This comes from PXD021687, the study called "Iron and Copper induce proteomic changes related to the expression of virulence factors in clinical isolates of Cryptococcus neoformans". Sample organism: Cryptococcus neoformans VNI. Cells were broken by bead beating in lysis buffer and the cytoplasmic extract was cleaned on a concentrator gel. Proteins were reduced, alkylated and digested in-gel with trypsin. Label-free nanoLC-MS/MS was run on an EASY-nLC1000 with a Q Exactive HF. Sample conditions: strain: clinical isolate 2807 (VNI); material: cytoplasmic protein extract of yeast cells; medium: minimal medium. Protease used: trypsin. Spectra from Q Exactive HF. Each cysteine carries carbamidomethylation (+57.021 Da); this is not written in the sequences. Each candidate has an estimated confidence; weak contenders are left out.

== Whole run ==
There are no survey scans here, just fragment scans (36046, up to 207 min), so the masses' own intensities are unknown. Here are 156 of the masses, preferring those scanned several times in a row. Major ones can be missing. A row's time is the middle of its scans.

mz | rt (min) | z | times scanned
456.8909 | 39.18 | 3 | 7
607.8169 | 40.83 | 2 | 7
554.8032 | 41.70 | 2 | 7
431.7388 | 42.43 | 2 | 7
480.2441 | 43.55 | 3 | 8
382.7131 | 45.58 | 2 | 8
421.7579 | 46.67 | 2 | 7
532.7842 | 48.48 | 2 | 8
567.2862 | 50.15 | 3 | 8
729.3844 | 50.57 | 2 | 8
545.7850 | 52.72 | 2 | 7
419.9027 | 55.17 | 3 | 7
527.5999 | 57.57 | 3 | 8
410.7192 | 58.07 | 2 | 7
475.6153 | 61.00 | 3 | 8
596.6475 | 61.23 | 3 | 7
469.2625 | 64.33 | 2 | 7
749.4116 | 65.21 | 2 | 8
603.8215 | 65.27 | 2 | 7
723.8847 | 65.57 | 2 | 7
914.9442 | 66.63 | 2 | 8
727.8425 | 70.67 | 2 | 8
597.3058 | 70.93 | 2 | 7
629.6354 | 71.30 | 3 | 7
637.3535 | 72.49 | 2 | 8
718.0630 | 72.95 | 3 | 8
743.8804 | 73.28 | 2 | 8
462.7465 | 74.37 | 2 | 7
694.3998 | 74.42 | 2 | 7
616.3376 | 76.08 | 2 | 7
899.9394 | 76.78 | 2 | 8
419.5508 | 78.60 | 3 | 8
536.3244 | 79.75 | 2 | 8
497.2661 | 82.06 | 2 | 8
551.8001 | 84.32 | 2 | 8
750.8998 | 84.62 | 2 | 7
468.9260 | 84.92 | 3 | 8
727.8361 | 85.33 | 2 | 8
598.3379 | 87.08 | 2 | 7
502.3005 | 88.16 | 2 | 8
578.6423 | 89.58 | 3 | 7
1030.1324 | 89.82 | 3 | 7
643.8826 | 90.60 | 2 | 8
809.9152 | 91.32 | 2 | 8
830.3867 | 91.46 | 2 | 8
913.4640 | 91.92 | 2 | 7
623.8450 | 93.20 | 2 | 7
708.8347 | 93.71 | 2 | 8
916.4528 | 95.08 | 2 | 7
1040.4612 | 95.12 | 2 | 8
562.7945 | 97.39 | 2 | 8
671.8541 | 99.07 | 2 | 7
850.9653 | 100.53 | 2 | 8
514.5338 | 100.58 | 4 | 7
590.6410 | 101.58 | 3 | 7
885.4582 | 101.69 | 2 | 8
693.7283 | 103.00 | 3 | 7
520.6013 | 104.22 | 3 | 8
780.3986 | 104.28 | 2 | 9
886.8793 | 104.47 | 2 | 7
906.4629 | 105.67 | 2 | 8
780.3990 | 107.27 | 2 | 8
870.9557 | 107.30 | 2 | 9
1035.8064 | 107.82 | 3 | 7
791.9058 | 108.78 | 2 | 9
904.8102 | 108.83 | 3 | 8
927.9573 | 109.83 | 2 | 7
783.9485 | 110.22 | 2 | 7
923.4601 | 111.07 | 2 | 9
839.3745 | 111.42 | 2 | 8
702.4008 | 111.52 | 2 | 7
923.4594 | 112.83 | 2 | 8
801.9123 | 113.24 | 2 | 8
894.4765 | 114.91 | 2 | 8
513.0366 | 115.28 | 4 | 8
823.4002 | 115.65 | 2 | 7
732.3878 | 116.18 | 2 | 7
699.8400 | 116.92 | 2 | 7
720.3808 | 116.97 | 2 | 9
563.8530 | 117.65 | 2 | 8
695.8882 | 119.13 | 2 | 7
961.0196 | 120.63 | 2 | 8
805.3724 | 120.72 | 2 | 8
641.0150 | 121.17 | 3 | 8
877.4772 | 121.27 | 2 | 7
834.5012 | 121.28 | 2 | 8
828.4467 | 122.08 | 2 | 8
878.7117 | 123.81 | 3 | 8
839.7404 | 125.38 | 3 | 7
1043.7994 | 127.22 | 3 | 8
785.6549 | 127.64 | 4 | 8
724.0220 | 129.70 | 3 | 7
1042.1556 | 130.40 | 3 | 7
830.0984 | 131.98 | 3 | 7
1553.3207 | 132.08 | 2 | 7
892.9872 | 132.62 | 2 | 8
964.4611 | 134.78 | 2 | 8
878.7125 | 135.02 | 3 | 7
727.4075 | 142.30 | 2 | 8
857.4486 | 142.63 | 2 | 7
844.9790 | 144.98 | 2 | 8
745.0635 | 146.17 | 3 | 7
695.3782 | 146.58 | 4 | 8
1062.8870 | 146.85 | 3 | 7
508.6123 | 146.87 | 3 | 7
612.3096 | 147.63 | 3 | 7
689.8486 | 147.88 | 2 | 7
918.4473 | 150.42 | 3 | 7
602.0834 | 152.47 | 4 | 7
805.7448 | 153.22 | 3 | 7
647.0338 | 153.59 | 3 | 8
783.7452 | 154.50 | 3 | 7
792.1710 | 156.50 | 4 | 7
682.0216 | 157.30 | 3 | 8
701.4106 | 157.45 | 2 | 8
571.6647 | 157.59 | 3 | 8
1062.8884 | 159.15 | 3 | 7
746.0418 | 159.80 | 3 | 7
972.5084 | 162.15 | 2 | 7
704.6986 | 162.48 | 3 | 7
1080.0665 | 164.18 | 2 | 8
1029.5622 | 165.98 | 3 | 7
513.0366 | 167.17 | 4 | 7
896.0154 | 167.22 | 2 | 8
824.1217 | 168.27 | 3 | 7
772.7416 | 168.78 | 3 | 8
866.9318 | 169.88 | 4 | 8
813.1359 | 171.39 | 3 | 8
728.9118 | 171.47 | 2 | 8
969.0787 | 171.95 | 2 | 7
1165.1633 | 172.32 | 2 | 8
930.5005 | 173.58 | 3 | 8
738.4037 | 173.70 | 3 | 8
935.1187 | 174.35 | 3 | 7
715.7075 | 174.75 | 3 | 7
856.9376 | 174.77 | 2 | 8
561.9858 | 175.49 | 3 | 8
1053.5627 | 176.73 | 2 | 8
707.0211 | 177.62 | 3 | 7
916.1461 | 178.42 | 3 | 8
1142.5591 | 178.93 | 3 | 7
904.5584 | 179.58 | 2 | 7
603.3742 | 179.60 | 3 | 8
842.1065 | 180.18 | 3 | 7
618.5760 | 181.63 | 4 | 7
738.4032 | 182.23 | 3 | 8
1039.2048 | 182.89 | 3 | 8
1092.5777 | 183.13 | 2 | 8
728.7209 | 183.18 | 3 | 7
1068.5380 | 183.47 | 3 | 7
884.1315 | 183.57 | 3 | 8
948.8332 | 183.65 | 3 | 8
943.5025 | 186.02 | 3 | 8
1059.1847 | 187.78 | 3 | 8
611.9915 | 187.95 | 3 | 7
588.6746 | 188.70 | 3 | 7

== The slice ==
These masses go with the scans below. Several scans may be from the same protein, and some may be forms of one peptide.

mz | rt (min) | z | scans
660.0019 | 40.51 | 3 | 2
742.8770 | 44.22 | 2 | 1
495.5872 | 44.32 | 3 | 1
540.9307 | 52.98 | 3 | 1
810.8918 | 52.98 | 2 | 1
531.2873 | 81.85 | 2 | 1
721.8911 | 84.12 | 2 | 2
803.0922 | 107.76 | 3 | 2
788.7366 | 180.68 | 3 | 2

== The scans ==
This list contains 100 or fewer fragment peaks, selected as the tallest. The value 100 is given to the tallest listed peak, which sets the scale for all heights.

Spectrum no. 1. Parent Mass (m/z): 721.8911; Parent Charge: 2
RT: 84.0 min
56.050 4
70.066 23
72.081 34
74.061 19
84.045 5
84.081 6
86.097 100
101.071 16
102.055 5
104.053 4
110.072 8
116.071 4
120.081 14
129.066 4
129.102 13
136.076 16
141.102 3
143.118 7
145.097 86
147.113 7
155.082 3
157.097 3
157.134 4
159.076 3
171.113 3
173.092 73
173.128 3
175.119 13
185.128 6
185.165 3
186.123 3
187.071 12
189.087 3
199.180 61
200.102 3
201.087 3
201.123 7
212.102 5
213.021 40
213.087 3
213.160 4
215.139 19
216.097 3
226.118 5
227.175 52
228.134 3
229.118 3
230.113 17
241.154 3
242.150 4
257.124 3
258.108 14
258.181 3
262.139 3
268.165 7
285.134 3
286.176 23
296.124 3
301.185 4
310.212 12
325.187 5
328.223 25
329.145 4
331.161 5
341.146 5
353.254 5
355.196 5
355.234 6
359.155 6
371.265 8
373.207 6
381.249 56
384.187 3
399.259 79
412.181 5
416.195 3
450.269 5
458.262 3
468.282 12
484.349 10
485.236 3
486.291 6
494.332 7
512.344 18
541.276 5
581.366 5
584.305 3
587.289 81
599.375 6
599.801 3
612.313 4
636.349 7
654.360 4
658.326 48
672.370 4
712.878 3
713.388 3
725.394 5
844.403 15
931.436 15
Possible identities:
  LITAISWAPNSNR (99%)
Ions assigned:
m/z 70.07: imm. P
m/z 74.06: imm. T
m/z 86.10: imm. L/I
m/z 145.10: TA-CO internal
m/z 155.08: TA-H2O internal
m/z 157.13: AI-CO internal
m/z 173.09: TA internal
m/z 173.13: IS-CO internal
m/z 175.12: y1
m/z 185.13: AI internal
m/z 199.18: a2
m/z 201.12: IS internal
m/z 212.10: PN internal
m/z 215.14: IT internal
m/z 227.18: b2
m/z 268.17: ITA-H2O internal
m/z 286.18: ITA internal
m/z 310.21: b3-H2O
m/z 328.22: b3
m/z 371.27: a4
m/z 373.21: TAIS internal
m/z 381.25: b4-H2O
m/z 399.26: b4
m/z 484.35: a5
m/z 494.33: b5-H2O
m/z 512.34: b5
m/z 581.37: b6-H2O
m/z 587.29: y5
m/z 599.38: b6
m/z 599.80: y11-H2O++
m/z 658.33: y6
m/z 712.88: precursor-H2O++
m/z 844.40: y7
m/z 931.44: y8

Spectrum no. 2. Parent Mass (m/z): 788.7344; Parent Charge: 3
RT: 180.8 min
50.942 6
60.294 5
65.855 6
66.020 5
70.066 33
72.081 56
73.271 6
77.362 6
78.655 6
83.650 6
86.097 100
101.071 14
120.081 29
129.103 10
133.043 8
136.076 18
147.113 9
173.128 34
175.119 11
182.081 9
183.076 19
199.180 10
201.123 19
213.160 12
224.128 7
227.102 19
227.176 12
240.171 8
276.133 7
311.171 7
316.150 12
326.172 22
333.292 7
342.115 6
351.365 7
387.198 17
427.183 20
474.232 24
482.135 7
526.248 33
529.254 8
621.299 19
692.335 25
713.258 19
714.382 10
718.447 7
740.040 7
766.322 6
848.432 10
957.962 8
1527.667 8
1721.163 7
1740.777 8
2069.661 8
Possible identities:
  [+42.0106]-SAPEVFQLSFGPLTGVAFSPDR (90%)
Ions assigned:
m/z 70.07: imm. P
m/z 72.08: imm. V
m/z 86.10: imm. L/I
m/z 101.07: imm. Q
m/z 120.08: imm. F
m/z 173.13: LS-CO internal
m/z 175.12: y1
m/z 183.08: b2-H2O
m/z 201.12: LS internal
m/z 227.10: PE internal
m/z 276.13: FQ internal
m/z 326.17: PEV internal
m/z 387.20: y3
m/z 427.18: b4
m/z 474.23: y4
m/z 526.25: b5
m/z 621.30: y5
m/z 692.34: y6
m/z 714.38: PEVFQL internal
m/z 848.43: y8

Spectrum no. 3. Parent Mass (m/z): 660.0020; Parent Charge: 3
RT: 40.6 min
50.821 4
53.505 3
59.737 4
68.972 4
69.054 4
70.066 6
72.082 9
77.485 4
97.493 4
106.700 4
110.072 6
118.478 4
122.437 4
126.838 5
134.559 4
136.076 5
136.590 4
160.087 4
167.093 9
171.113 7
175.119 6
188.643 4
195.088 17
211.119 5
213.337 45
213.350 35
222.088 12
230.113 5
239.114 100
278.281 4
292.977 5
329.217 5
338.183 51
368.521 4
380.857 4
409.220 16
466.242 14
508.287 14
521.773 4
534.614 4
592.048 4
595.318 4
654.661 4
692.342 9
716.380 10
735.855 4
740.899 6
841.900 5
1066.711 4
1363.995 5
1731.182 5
Possible identities:
  THVAVSPNNNEVHIYQR (99%)
Ions assigned:
m/z 70.07: imm. P
m/z 72.08: imm. V
m/z 110.07: imm. H
m/z 136.08: imm. Y
m/z 171.11: VA internal
m/z 175.12: y1
m/z 211.12: a2
m/z 239.11: b2
m/z 338.18: b3
m/z 409.22: b4
m/z 466.24: y3
m/z 508.29: b5
m/z 595.32: b6
m/z 692.34: y11++
m/z 716.38: y5
m/z 735.86: y12++

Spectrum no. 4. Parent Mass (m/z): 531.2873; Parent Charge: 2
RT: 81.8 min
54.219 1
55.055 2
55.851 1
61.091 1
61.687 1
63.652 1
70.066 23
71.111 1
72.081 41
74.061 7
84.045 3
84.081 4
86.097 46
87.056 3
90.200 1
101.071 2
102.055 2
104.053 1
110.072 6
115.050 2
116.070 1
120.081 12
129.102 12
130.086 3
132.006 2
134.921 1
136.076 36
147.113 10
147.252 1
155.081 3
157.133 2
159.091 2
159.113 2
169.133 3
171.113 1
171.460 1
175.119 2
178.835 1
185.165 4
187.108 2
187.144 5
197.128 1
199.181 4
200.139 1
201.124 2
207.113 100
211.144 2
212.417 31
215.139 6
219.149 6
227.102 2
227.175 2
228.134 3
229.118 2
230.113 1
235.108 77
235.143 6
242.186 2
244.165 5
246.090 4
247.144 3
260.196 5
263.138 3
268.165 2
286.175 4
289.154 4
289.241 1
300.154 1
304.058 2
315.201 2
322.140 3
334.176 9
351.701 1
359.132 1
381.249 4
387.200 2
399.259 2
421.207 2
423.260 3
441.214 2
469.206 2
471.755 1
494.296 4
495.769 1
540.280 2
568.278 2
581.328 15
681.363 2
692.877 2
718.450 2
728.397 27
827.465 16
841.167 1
Possible identities:
  AYVFSAYIK (99%)
Ions assigned:
m/z 72.08: imm. V
m/z 84.08: imm. K-NH3
m/z 86.10: imm. L/I
m/z 120.08: imm. F
m/z 129.10: y1-H2O
m/z 130.09: y1-NH3
m/z 136.08: imm. Y
m/z 147.11: y1
m/z 207.11: a2
m/z 219.15: VF-CO internal
m/z 235.11: b2
m/z 235.14: YV-CO internal
m/z 242.19: y2-H2O
m/z 247.14: VF internal
m/z 260.20: y2
m/z 263.14: YV internal
m/z 322.14: SAY internal
m/z 334.18: b3
m/z 423.26: y3
m/z 469.21: FSAY internal
m/z 494.30: y4
m/z 495.77: y8++
m/z 540.28: a5
m/z 568.28: b5
m/z 581.33: y5
m/z 728.40: y6
m/z 827.47: y7

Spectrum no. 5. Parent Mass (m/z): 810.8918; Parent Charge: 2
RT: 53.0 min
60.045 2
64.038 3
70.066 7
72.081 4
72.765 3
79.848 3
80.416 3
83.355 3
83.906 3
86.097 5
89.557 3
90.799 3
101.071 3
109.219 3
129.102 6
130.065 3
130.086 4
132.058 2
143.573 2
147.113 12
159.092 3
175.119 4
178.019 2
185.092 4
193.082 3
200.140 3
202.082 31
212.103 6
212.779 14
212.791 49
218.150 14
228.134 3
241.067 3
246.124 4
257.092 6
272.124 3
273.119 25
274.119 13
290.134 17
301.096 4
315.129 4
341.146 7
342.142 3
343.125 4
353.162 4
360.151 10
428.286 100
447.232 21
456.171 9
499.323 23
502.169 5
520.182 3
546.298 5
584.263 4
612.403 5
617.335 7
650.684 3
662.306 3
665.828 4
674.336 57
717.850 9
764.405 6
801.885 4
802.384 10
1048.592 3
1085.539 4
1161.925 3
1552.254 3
Possible identities:
  WSPNEDKFAVGSGAR (99%)
Ions assigned:
m/z 60.05: imm. S
m/z 70.07: imm. P
m/z 72.08: imm. V
m/z 159.09: imm. W
m/z 175.12: y1
m/z 202.08: GSG internal
m/z 228.13: AVG internal
m/z 246.12: a2
m/z 273.12: GSGA internal
m/z 274.12: b2
m/z 341.15: PNE internal
m/z 353.16: b3-H2O
m/z 447.23: y5
m/z 456.17: PNED internal
m/z 546.30: y6
m/z 584.26: PNEDK internal
m/z 617.34: y7
m/z 665.83: y13-NH3++
m/z 674.34: y13++
m/z 717.85: y14++
m/z 764.41: y8
m/z 801.89: precursor-H2O++
m/z 802.38: precursor-NH3++

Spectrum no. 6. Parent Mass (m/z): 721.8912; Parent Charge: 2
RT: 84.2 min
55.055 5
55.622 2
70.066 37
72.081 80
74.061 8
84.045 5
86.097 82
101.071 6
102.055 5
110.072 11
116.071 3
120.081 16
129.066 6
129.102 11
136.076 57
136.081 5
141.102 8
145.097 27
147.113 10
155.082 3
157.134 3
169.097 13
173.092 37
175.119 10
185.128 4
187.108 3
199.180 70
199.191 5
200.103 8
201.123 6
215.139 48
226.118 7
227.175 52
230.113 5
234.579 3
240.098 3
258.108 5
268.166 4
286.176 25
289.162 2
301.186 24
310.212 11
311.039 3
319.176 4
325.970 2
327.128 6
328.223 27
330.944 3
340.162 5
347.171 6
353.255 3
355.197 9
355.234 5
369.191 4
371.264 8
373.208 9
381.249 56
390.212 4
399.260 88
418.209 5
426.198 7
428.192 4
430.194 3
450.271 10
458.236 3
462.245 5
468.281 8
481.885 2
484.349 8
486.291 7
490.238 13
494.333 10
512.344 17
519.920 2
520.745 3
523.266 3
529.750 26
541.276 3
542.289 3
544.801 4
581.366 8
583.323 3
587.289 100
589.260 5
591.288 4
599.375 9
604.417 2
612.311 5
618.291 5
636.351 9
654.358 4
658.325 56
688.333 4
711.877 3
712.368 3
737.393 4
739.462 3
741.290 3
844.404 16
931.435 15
The same precursor as scan 1 and at about the same time. The peaks in common include that scan's b4, b5, b6, y1, y5, y6, y7 and y8.
Possible identities:
  LITAISWAPNSNR (99%)
Ions assigned:
m/z 70.07: imm. P
m/z 74.06: imm. T
m/z 86.10: imm. L/I
m/z 141.10: AP-CO internal
m/z 145.10: TA-CO internal
m/z 155.08: TA-H2O internal
m/z 157.13: AI-CO internal
m/z 169.10: AP internal
m/z 173.09: TA internal
m/z 175.12: y1
m/z 185.13: AI internal
m/z 199.18: a2
m/z 201.12: IS internal
m/z 215.14: IT internal
m/z 227.18: b2
m/z 268.17: ITA-H2O internal
m/z 286.18: ITA internal
m/z 289.16: y2
m/z 310.21: b3-H2O
m/z 328.22: b3
m/z 371.26: a4
m/z 373.21: TAIS internal
m/z 381.25: b4-H2O
m/z 399.26: b4
m/z 458.24: AISW internal
m/z 484.35: a5
m/z 490.24: y4
m/z 494.33: b5-H2O
m/z 512.34: b5
m/z 581.37: b6-H2O
m/z 587.29: y5
m/z 599.38: b6
m/z 658.33: y6
m/z 844.40: y7
m/z 931.44: y8

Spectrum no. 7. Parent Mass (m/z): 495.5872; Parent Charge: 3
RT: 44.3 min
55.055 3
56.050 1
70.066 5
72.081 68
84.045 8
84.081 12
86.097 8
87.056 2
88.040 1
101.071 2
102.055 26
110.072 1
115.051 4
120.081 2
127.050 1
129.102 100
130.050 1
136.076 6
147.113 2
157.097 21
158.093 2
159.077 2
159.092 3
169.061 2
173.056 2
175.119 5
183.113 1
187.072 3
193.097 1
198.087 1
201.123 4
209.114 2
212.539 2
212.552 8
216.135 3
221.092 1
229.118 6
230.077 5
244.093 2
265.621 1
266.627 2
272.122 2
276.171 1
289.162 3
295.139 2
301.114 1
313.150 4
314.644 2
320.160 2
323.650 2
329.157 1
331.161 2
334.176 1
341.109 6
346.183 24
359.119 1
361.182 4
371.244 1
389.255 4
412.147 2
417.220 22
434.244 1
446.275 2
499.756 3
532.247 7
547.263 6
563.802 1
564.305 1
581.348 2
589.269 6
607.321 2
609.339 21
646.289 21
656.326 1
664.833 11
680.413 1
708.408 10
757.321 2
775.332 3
Possible identities:
  GVDSKPGPTVWGER (99%)
Ions assigned:
m/z 70.07: imm. P
m/z 72.08: imm. V
m/z 84.05: imm. E-H2O
m/z 84.08: imm. K-NH3
m/z 88.04: imm. D
m/z 102.06: imm. E
m/z 129.10: a2
m/z 157.10: b2
m/z 158.09: y1-NH3
m/z 159.08: GE-CO internal
m/z 159.09: imm. W
m/z 169.06: GE-H2O internal
m/z 175.12: y1
m/z 183.11: TV-H2O internal
m/z 187.07: GE internal
m/z 201.12: TV internal
m/z 216.14: SK internal
m/z 265.62: y4-NH3++
m/z 272.12: b3
m/z 313.15: DSK-H2O internal
m/z 331.16: DSK internal
m/z 361.18: y3
m/z 499.76: y9++
m/z 547.26: y4
m/z 563.80: y10++
m/z 564.31: y10++ isotope
m/z 607.32: y11++
m/z 656.33: y12-NH3++
m/z 664.83: y12++
Probably co-isolated: KFIGYVEGGDAGNR, 3+, precursor 494.92. Ions: b2 276.17, y2 289.16, y3 346.18, b3 389.26, y4 417.22, b4 446.28, y5 532.25, y6 589.27, b5 609.34, y7 646.29, b6 708.41, y8 775.33

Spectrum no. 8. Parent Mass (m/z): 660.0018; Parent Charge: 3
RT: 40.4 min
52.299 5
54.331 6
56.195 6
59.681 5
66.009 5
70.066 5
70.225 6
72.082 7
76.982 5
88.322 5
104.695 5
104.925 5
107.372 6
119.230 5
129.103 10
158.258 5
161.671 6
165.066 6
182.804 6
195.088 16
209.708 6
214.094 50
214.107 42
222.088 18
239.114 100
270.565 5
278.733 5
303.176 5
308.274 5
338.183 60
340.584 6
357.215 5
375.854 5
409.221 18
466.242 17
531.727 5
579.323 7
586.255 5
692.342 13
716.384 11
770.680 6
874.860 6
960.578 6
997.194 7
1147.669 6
The same precursor as scan 3 and at about the same time. Recurring here: that scan's b2, b3, b4, y3, y5 and y11++.
Possible identities:
  THVAVSPNNNEVHIYQR (99%)
Ions assigned:
m/z 70.07: imm. P
m/z 72.08: imm. V
m/z 239.11: b2
m/z 303.18: y2
m/z 338.18: b3
m/z 357.22: VAVS internal
m/z 409.22: b4
m/z 466.24: y3
m/z 579.32: y4
m/z 692.34: y11++
m/z 716.38: y5

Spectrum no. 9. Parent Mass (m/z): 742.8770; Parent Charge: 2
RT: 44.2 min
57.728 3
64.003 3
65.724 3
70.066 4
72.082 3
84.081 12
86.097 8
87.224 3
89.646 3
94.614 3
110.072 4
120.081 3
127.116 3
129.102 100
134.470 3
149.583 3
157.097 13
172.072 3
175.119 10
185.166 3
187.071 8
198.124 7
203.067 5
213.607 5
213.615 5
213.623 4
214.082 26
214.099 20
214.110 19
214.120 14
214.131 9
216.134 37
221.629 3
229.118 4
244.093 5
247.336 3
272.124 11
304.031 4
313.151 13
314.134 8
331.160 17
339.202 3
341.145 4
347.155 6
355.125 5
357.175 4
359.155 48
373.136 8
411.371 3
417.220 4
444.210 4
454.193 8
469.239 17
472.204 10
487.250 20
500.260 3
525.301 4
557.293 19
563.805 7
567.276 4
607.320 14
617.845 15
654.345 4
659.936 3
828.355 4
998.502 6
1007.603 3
The same neutral mass as scan 7, at another charge and at about the same time. The peaks in common include scan 7's b2, b3, y1, y10++ and y11++.
Possible identities:
  GVDSKPGPTVWGER (90%)
Ions assigned:
m/z 70.07: imm. P
m/z 72.08: imm. V
m/z 84.08: imm. K-NH3
m/z 129.10: a2
m/z 157.10: b2
m/z 175.12: y1
m/z 187.07: GE internal
m/z 198.12: SK-H2O internal
m/z 203.07: DS internal
m/z 216.13: SK internal
m/z 272.12: b3
m/z 331.16: a4
m/z 341.15: b4-H2O
m/z 359.16: b4
m/z 469.24: b5-H2O
m/z 487.25: b5
m/z 563.81: y10++
m/z 567.28: b6-NH3
m/z 607.32: y11++
m/z 998.50: y9

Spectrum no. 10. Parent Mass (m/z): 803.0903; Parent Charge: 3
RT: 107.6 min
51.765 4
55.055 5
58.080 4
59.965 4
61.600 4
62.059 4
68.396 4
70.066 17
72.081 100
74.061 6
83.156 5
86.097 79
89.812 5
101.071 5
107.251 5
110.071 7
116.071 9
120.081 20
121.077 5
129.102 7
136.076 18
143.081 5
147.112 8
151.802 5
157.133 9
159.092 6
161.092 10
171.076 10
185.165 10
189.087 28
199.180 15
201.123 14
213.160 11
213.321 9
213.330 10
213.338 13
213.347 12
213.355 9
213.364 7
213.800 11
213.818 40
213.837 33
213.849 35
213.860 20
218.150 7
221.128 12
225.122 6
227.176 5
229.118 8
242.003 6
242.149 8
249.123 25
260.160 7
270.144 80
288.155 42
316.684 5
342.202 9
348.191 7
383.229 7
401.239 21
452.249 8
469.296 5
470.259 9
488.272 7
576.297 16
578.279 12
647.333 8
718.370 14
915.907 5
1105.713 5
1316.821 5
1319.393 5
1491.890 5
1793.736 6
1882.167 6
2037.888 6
Possible identities:
  STVLSIDWHPNNVLLAAGTAEAK (90%)
Ions assigned:
m/z 70.07: imm. P
m/z 72.08: imm. V
m/z 74.06: y1++
m/z 86.10: imm. L/I
m/z 110.07: imm. H
m/z 129.10: y1-H2O
m/z 143.08: AA internal
m/z 147.11: y1
m/z 159.09: imm. W
m/z 161.09: a2
m/z 171.08: b2-H2O
m/z 185.17: VL-CO internal
m/z 189.09: b2
m/z 199.18: LL-CO internal
m/z 201.12: y2-NH3
m/z 213.16: VL internal
m/z 218.15: y2
m/z 227.18: LL internal
m/z 229.12: ID internal
m/z 260.16: a3
m/z 270.14: b3-H2O
m/z 288.16: b3
m/z 383.23: b4-H2O
m/z 401.24: b4
m/z 470.26: b5-H2O
m/z 488.27: b5
m/z 576.30: y6
m/z 647.33: y7
m/z 718.37: y8

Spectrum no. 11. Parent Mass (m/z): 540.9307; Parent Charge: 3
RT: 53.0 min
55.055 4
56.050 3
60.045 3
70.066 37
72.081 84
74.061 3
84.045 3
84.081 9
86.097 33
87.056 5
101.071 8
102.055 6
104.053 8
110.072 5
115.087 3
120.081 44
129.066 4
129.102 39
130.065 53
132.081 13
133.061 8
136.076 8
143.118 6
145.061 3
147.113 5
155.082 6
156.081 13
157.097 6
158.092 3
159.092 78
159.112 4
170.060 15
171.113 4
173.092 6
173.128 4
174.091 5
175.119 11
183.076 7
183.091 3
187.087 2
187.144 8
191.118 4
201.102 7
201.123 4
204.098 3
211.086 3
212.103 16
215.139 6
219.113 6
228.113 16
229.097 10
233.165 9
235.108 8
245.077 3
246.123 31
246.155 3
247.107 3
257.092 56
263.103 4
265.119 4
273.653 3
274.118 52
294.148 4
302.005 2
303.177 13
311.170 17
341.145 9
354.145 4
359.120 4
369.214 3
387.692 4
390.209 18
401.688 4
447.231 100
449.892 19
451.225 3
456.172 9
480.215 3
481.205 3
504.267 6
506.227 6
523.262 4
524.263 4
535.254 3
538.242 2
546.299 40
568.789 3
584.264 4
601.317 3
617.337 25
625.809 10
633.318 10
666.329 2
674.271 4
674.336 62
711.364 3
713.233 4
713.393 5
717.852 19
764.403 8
The same neutral mass as scan 5, in a different charge state and at about the same time. Shared peaks include that scan's b2, y1, y5, y6, y7, y8, y13++ and y14++.
Possible identities:
  WSPNEDKFAVGSGAR (99%)
Ions assigned:
m/z 60.05: imm. S
m/z 70.07: imm. P
m/z 72.08: imm. V
m/z 84.05: imm. E-H2O
m/z 84.08: imm. K-NH3
m/z 87.06: imm. N
m/z 101.07: GA-CO internal
m/z 102.06: imm. E
m/z 120.08: imm. F
m/z 129.07: GA internal
m/z 129.10: VG-CO internal
m/z 143.12: AV-CO internal
m/z 145.06: GS internal
m/z 157.10: VG internal
m/z 158.09: y1-NH3
m/z 159.09: imm. W
m/z 171.11: AV internal
m/z 175.12: y1
m/z 191.12: FA-CO internal
m/z 212.10: PN internal
m/z 219.11: FA internal
m/z 245.08: ED internal
m/z 246.12: a2
m/z 246.16: y2
m/z 273.65: y6++
m/z 274.12: b2
m/z 303.18: y3
m/z 341.15: PNE internal
m/z 359.12: NED internal
m/z 390.21: y4
m/z 447.23: y5
m/z 449.89: y13+++
m/z 456.17: PNED internal
m/z 504.27: y10++
m/z 535.25: precursor-NH3+++
m/z 538.24: b9++
m/z 546.30: y6
m/z 568.79: y11++
m/z 584.26: PNEDK internal
m/z 617.34: y7
m/z 625.81: y12++
m/z 674.34: y13++
m/z 717.85: y14++
m/z 764.40: y8

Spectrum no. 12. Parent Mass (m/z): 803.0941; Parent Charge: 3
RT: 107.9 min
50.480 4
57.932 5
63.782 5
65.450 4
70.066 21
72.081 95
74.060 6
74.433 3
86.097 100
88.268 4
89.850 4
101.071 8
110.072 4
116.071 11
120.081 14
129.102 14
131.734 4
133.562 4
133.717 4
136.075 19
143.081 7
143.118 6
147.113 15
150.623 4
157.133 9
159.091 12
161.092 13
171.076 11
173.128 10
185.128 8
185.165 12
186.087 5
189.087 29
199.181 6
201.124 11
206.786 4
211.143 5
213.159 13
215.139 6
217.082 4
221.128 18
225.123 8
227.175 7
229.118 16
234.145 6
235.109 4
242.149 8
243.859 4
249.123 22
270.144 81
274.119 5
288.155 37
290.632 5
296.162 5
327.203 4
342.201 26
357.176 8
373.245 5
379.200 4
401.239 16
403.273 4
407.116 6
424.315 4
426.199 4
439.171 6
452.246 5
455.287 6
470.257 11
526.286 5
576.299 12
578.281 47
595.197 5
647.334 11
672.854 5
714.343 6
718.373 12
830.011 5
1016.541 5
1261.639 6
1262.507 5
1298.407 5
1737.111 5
Same precursor as scan 10 and at about the same time. The peaks in common include that scan's b2, b3, b4, y1, y1++, y6, y7 and y8.
Possible identities:
  STVLSIDWHPNNVLLAAGTAEAK (90%)
Ions assigned:
m/z 70.07: imm. P
m/z 72.08: imm. V
m/z 74.06: y1++
m/z 86.10: imm. L/I
m/z 110.07: imm. H
m/z 129.10: y1-H2O
m/z 143.08: AA internal
m/z 147.11: y1
m/z 157.13: LA-CO internal
m/z 159.09: imm. W
m/z 161.09: a2
m/z 171.08: b2-H2O
m/z 185.13: LA internal
m/z 185.17: VL-CO internal
m/z 189.09: b2
m/z 199.18: LL-CO internal
m/z 201.12: y2-NH3
m/z 213.16: VL internal
m/z 227.18: LL internal
m/z 229.12: ID internal
m/z 270.14: b3-H2O
m/z 288.16: b3
m/z 327.20: NVL internal
m/z 373.25: a4
m/z 401.24: b4
m/z 439.17: DWH internal
m/z 470.26: b5-H2O
m/z 576.30: y6
m/z 647.33: y7
m/z 718.37: y8

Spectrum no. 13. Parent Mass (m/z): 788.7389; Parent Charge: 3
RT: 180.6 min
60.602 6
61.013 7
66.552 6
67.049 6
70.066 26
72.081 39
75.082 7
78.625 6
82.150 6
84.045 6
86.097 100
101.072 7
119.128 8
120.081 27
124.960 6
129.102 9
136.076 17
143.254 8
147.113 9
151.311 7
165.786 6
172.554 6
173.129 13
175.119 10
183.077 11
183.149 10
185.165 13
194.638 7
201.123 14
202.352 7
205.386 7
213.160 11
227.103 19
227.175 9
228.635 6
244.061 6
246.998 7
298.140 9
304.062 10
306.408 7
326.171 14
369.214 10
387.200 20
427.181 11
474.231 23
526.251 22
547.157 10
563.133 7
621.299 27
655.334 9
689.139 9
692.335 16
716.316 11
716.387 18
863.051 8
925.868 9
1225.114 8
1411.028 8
The same precursor as scan 2 and at about the same time. The peaks in common include that scan's b4, b5, y1, y3, y4, y5 and y6.
Possible identities:
  [+42.0106]-SAPEVFQLSFGPLTGVAFSPDR (90%)
Ions assigned:
m/z 70.07: imm. P
m/z 72.08: imm. V
m/z 84.05: imm. E-H2O
m/z 86.10: imm. L/I
m/z 101.07: imm. Q
m/z 120.08: imm. F
m/z 173.13: LS-CO internal
m/z 175.12: y1
m/z 183.08: b2-H2O
m/z 201.12: LS internal
m/z 227.10: PE internal
m/z 298.14: b3
m/z 326.17: PEV internal
m/z 369.21: GPLT internal
m/z 387.20: y3
m/z 427.18: b4
m/z 474.23: y4
m/z 526.25: b5
m/z 621.30: y5
m/z 692.34: y6

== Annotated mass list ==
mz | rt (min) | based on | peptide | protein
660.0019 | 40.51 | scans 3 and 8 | THVAVSPNNNEVHIYQR | Actin-related protein 2/3 complex subunit (J9VNY7)
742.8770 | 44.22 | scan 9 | GVDSKPGPTVWGER | Actin-related protein 2/3 complex subunit (J9VNY7)
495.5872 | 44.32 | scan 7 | GVDSKPGPTVWGER | Actin-related protein 2/3 complex subunit (J9VNY7)
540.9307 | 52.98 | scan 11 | WSPNEDKFAVGSGAR | Actin-related protein 2/3 complex subunit (J9VNY7)
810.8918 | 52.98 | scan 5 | WSPNEDKFAVGSGAR | Actin-related protein 2/3 complex subunit (J9VNY7)
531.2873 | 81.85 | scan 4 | AYVFSAYIK | Actin-related protein 2/3 complex subunit (J9VNY7)
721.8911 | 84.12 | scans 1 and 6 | LITAISWAPNSNR | Actin-related protein 2/3 complex subunit (J9VNY7)
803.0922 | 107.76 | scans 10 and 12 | STVLSIDWHPNNVLLAAGTAEAK | Actin-related protein 2/3 complex subunit (J9VNY7)
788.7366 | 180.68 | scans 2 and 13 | [+42.0106]-SAPEVFQLSFGPLTGVAFSPDR | Actin-related protein 2/3 complex subunit (J9VNY7)

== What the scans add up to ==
- Scans 1, 2, 3, 4, 5, 6, 7, 8, 9, 10, 11, 12 and 13: 7 peptides of Actin-related protein 2/3 complex subunit (CNAG_05878, J9VNY7). These scans cover residues 2-40, 57-69, 107-121 and 146-191 of its 413 residues.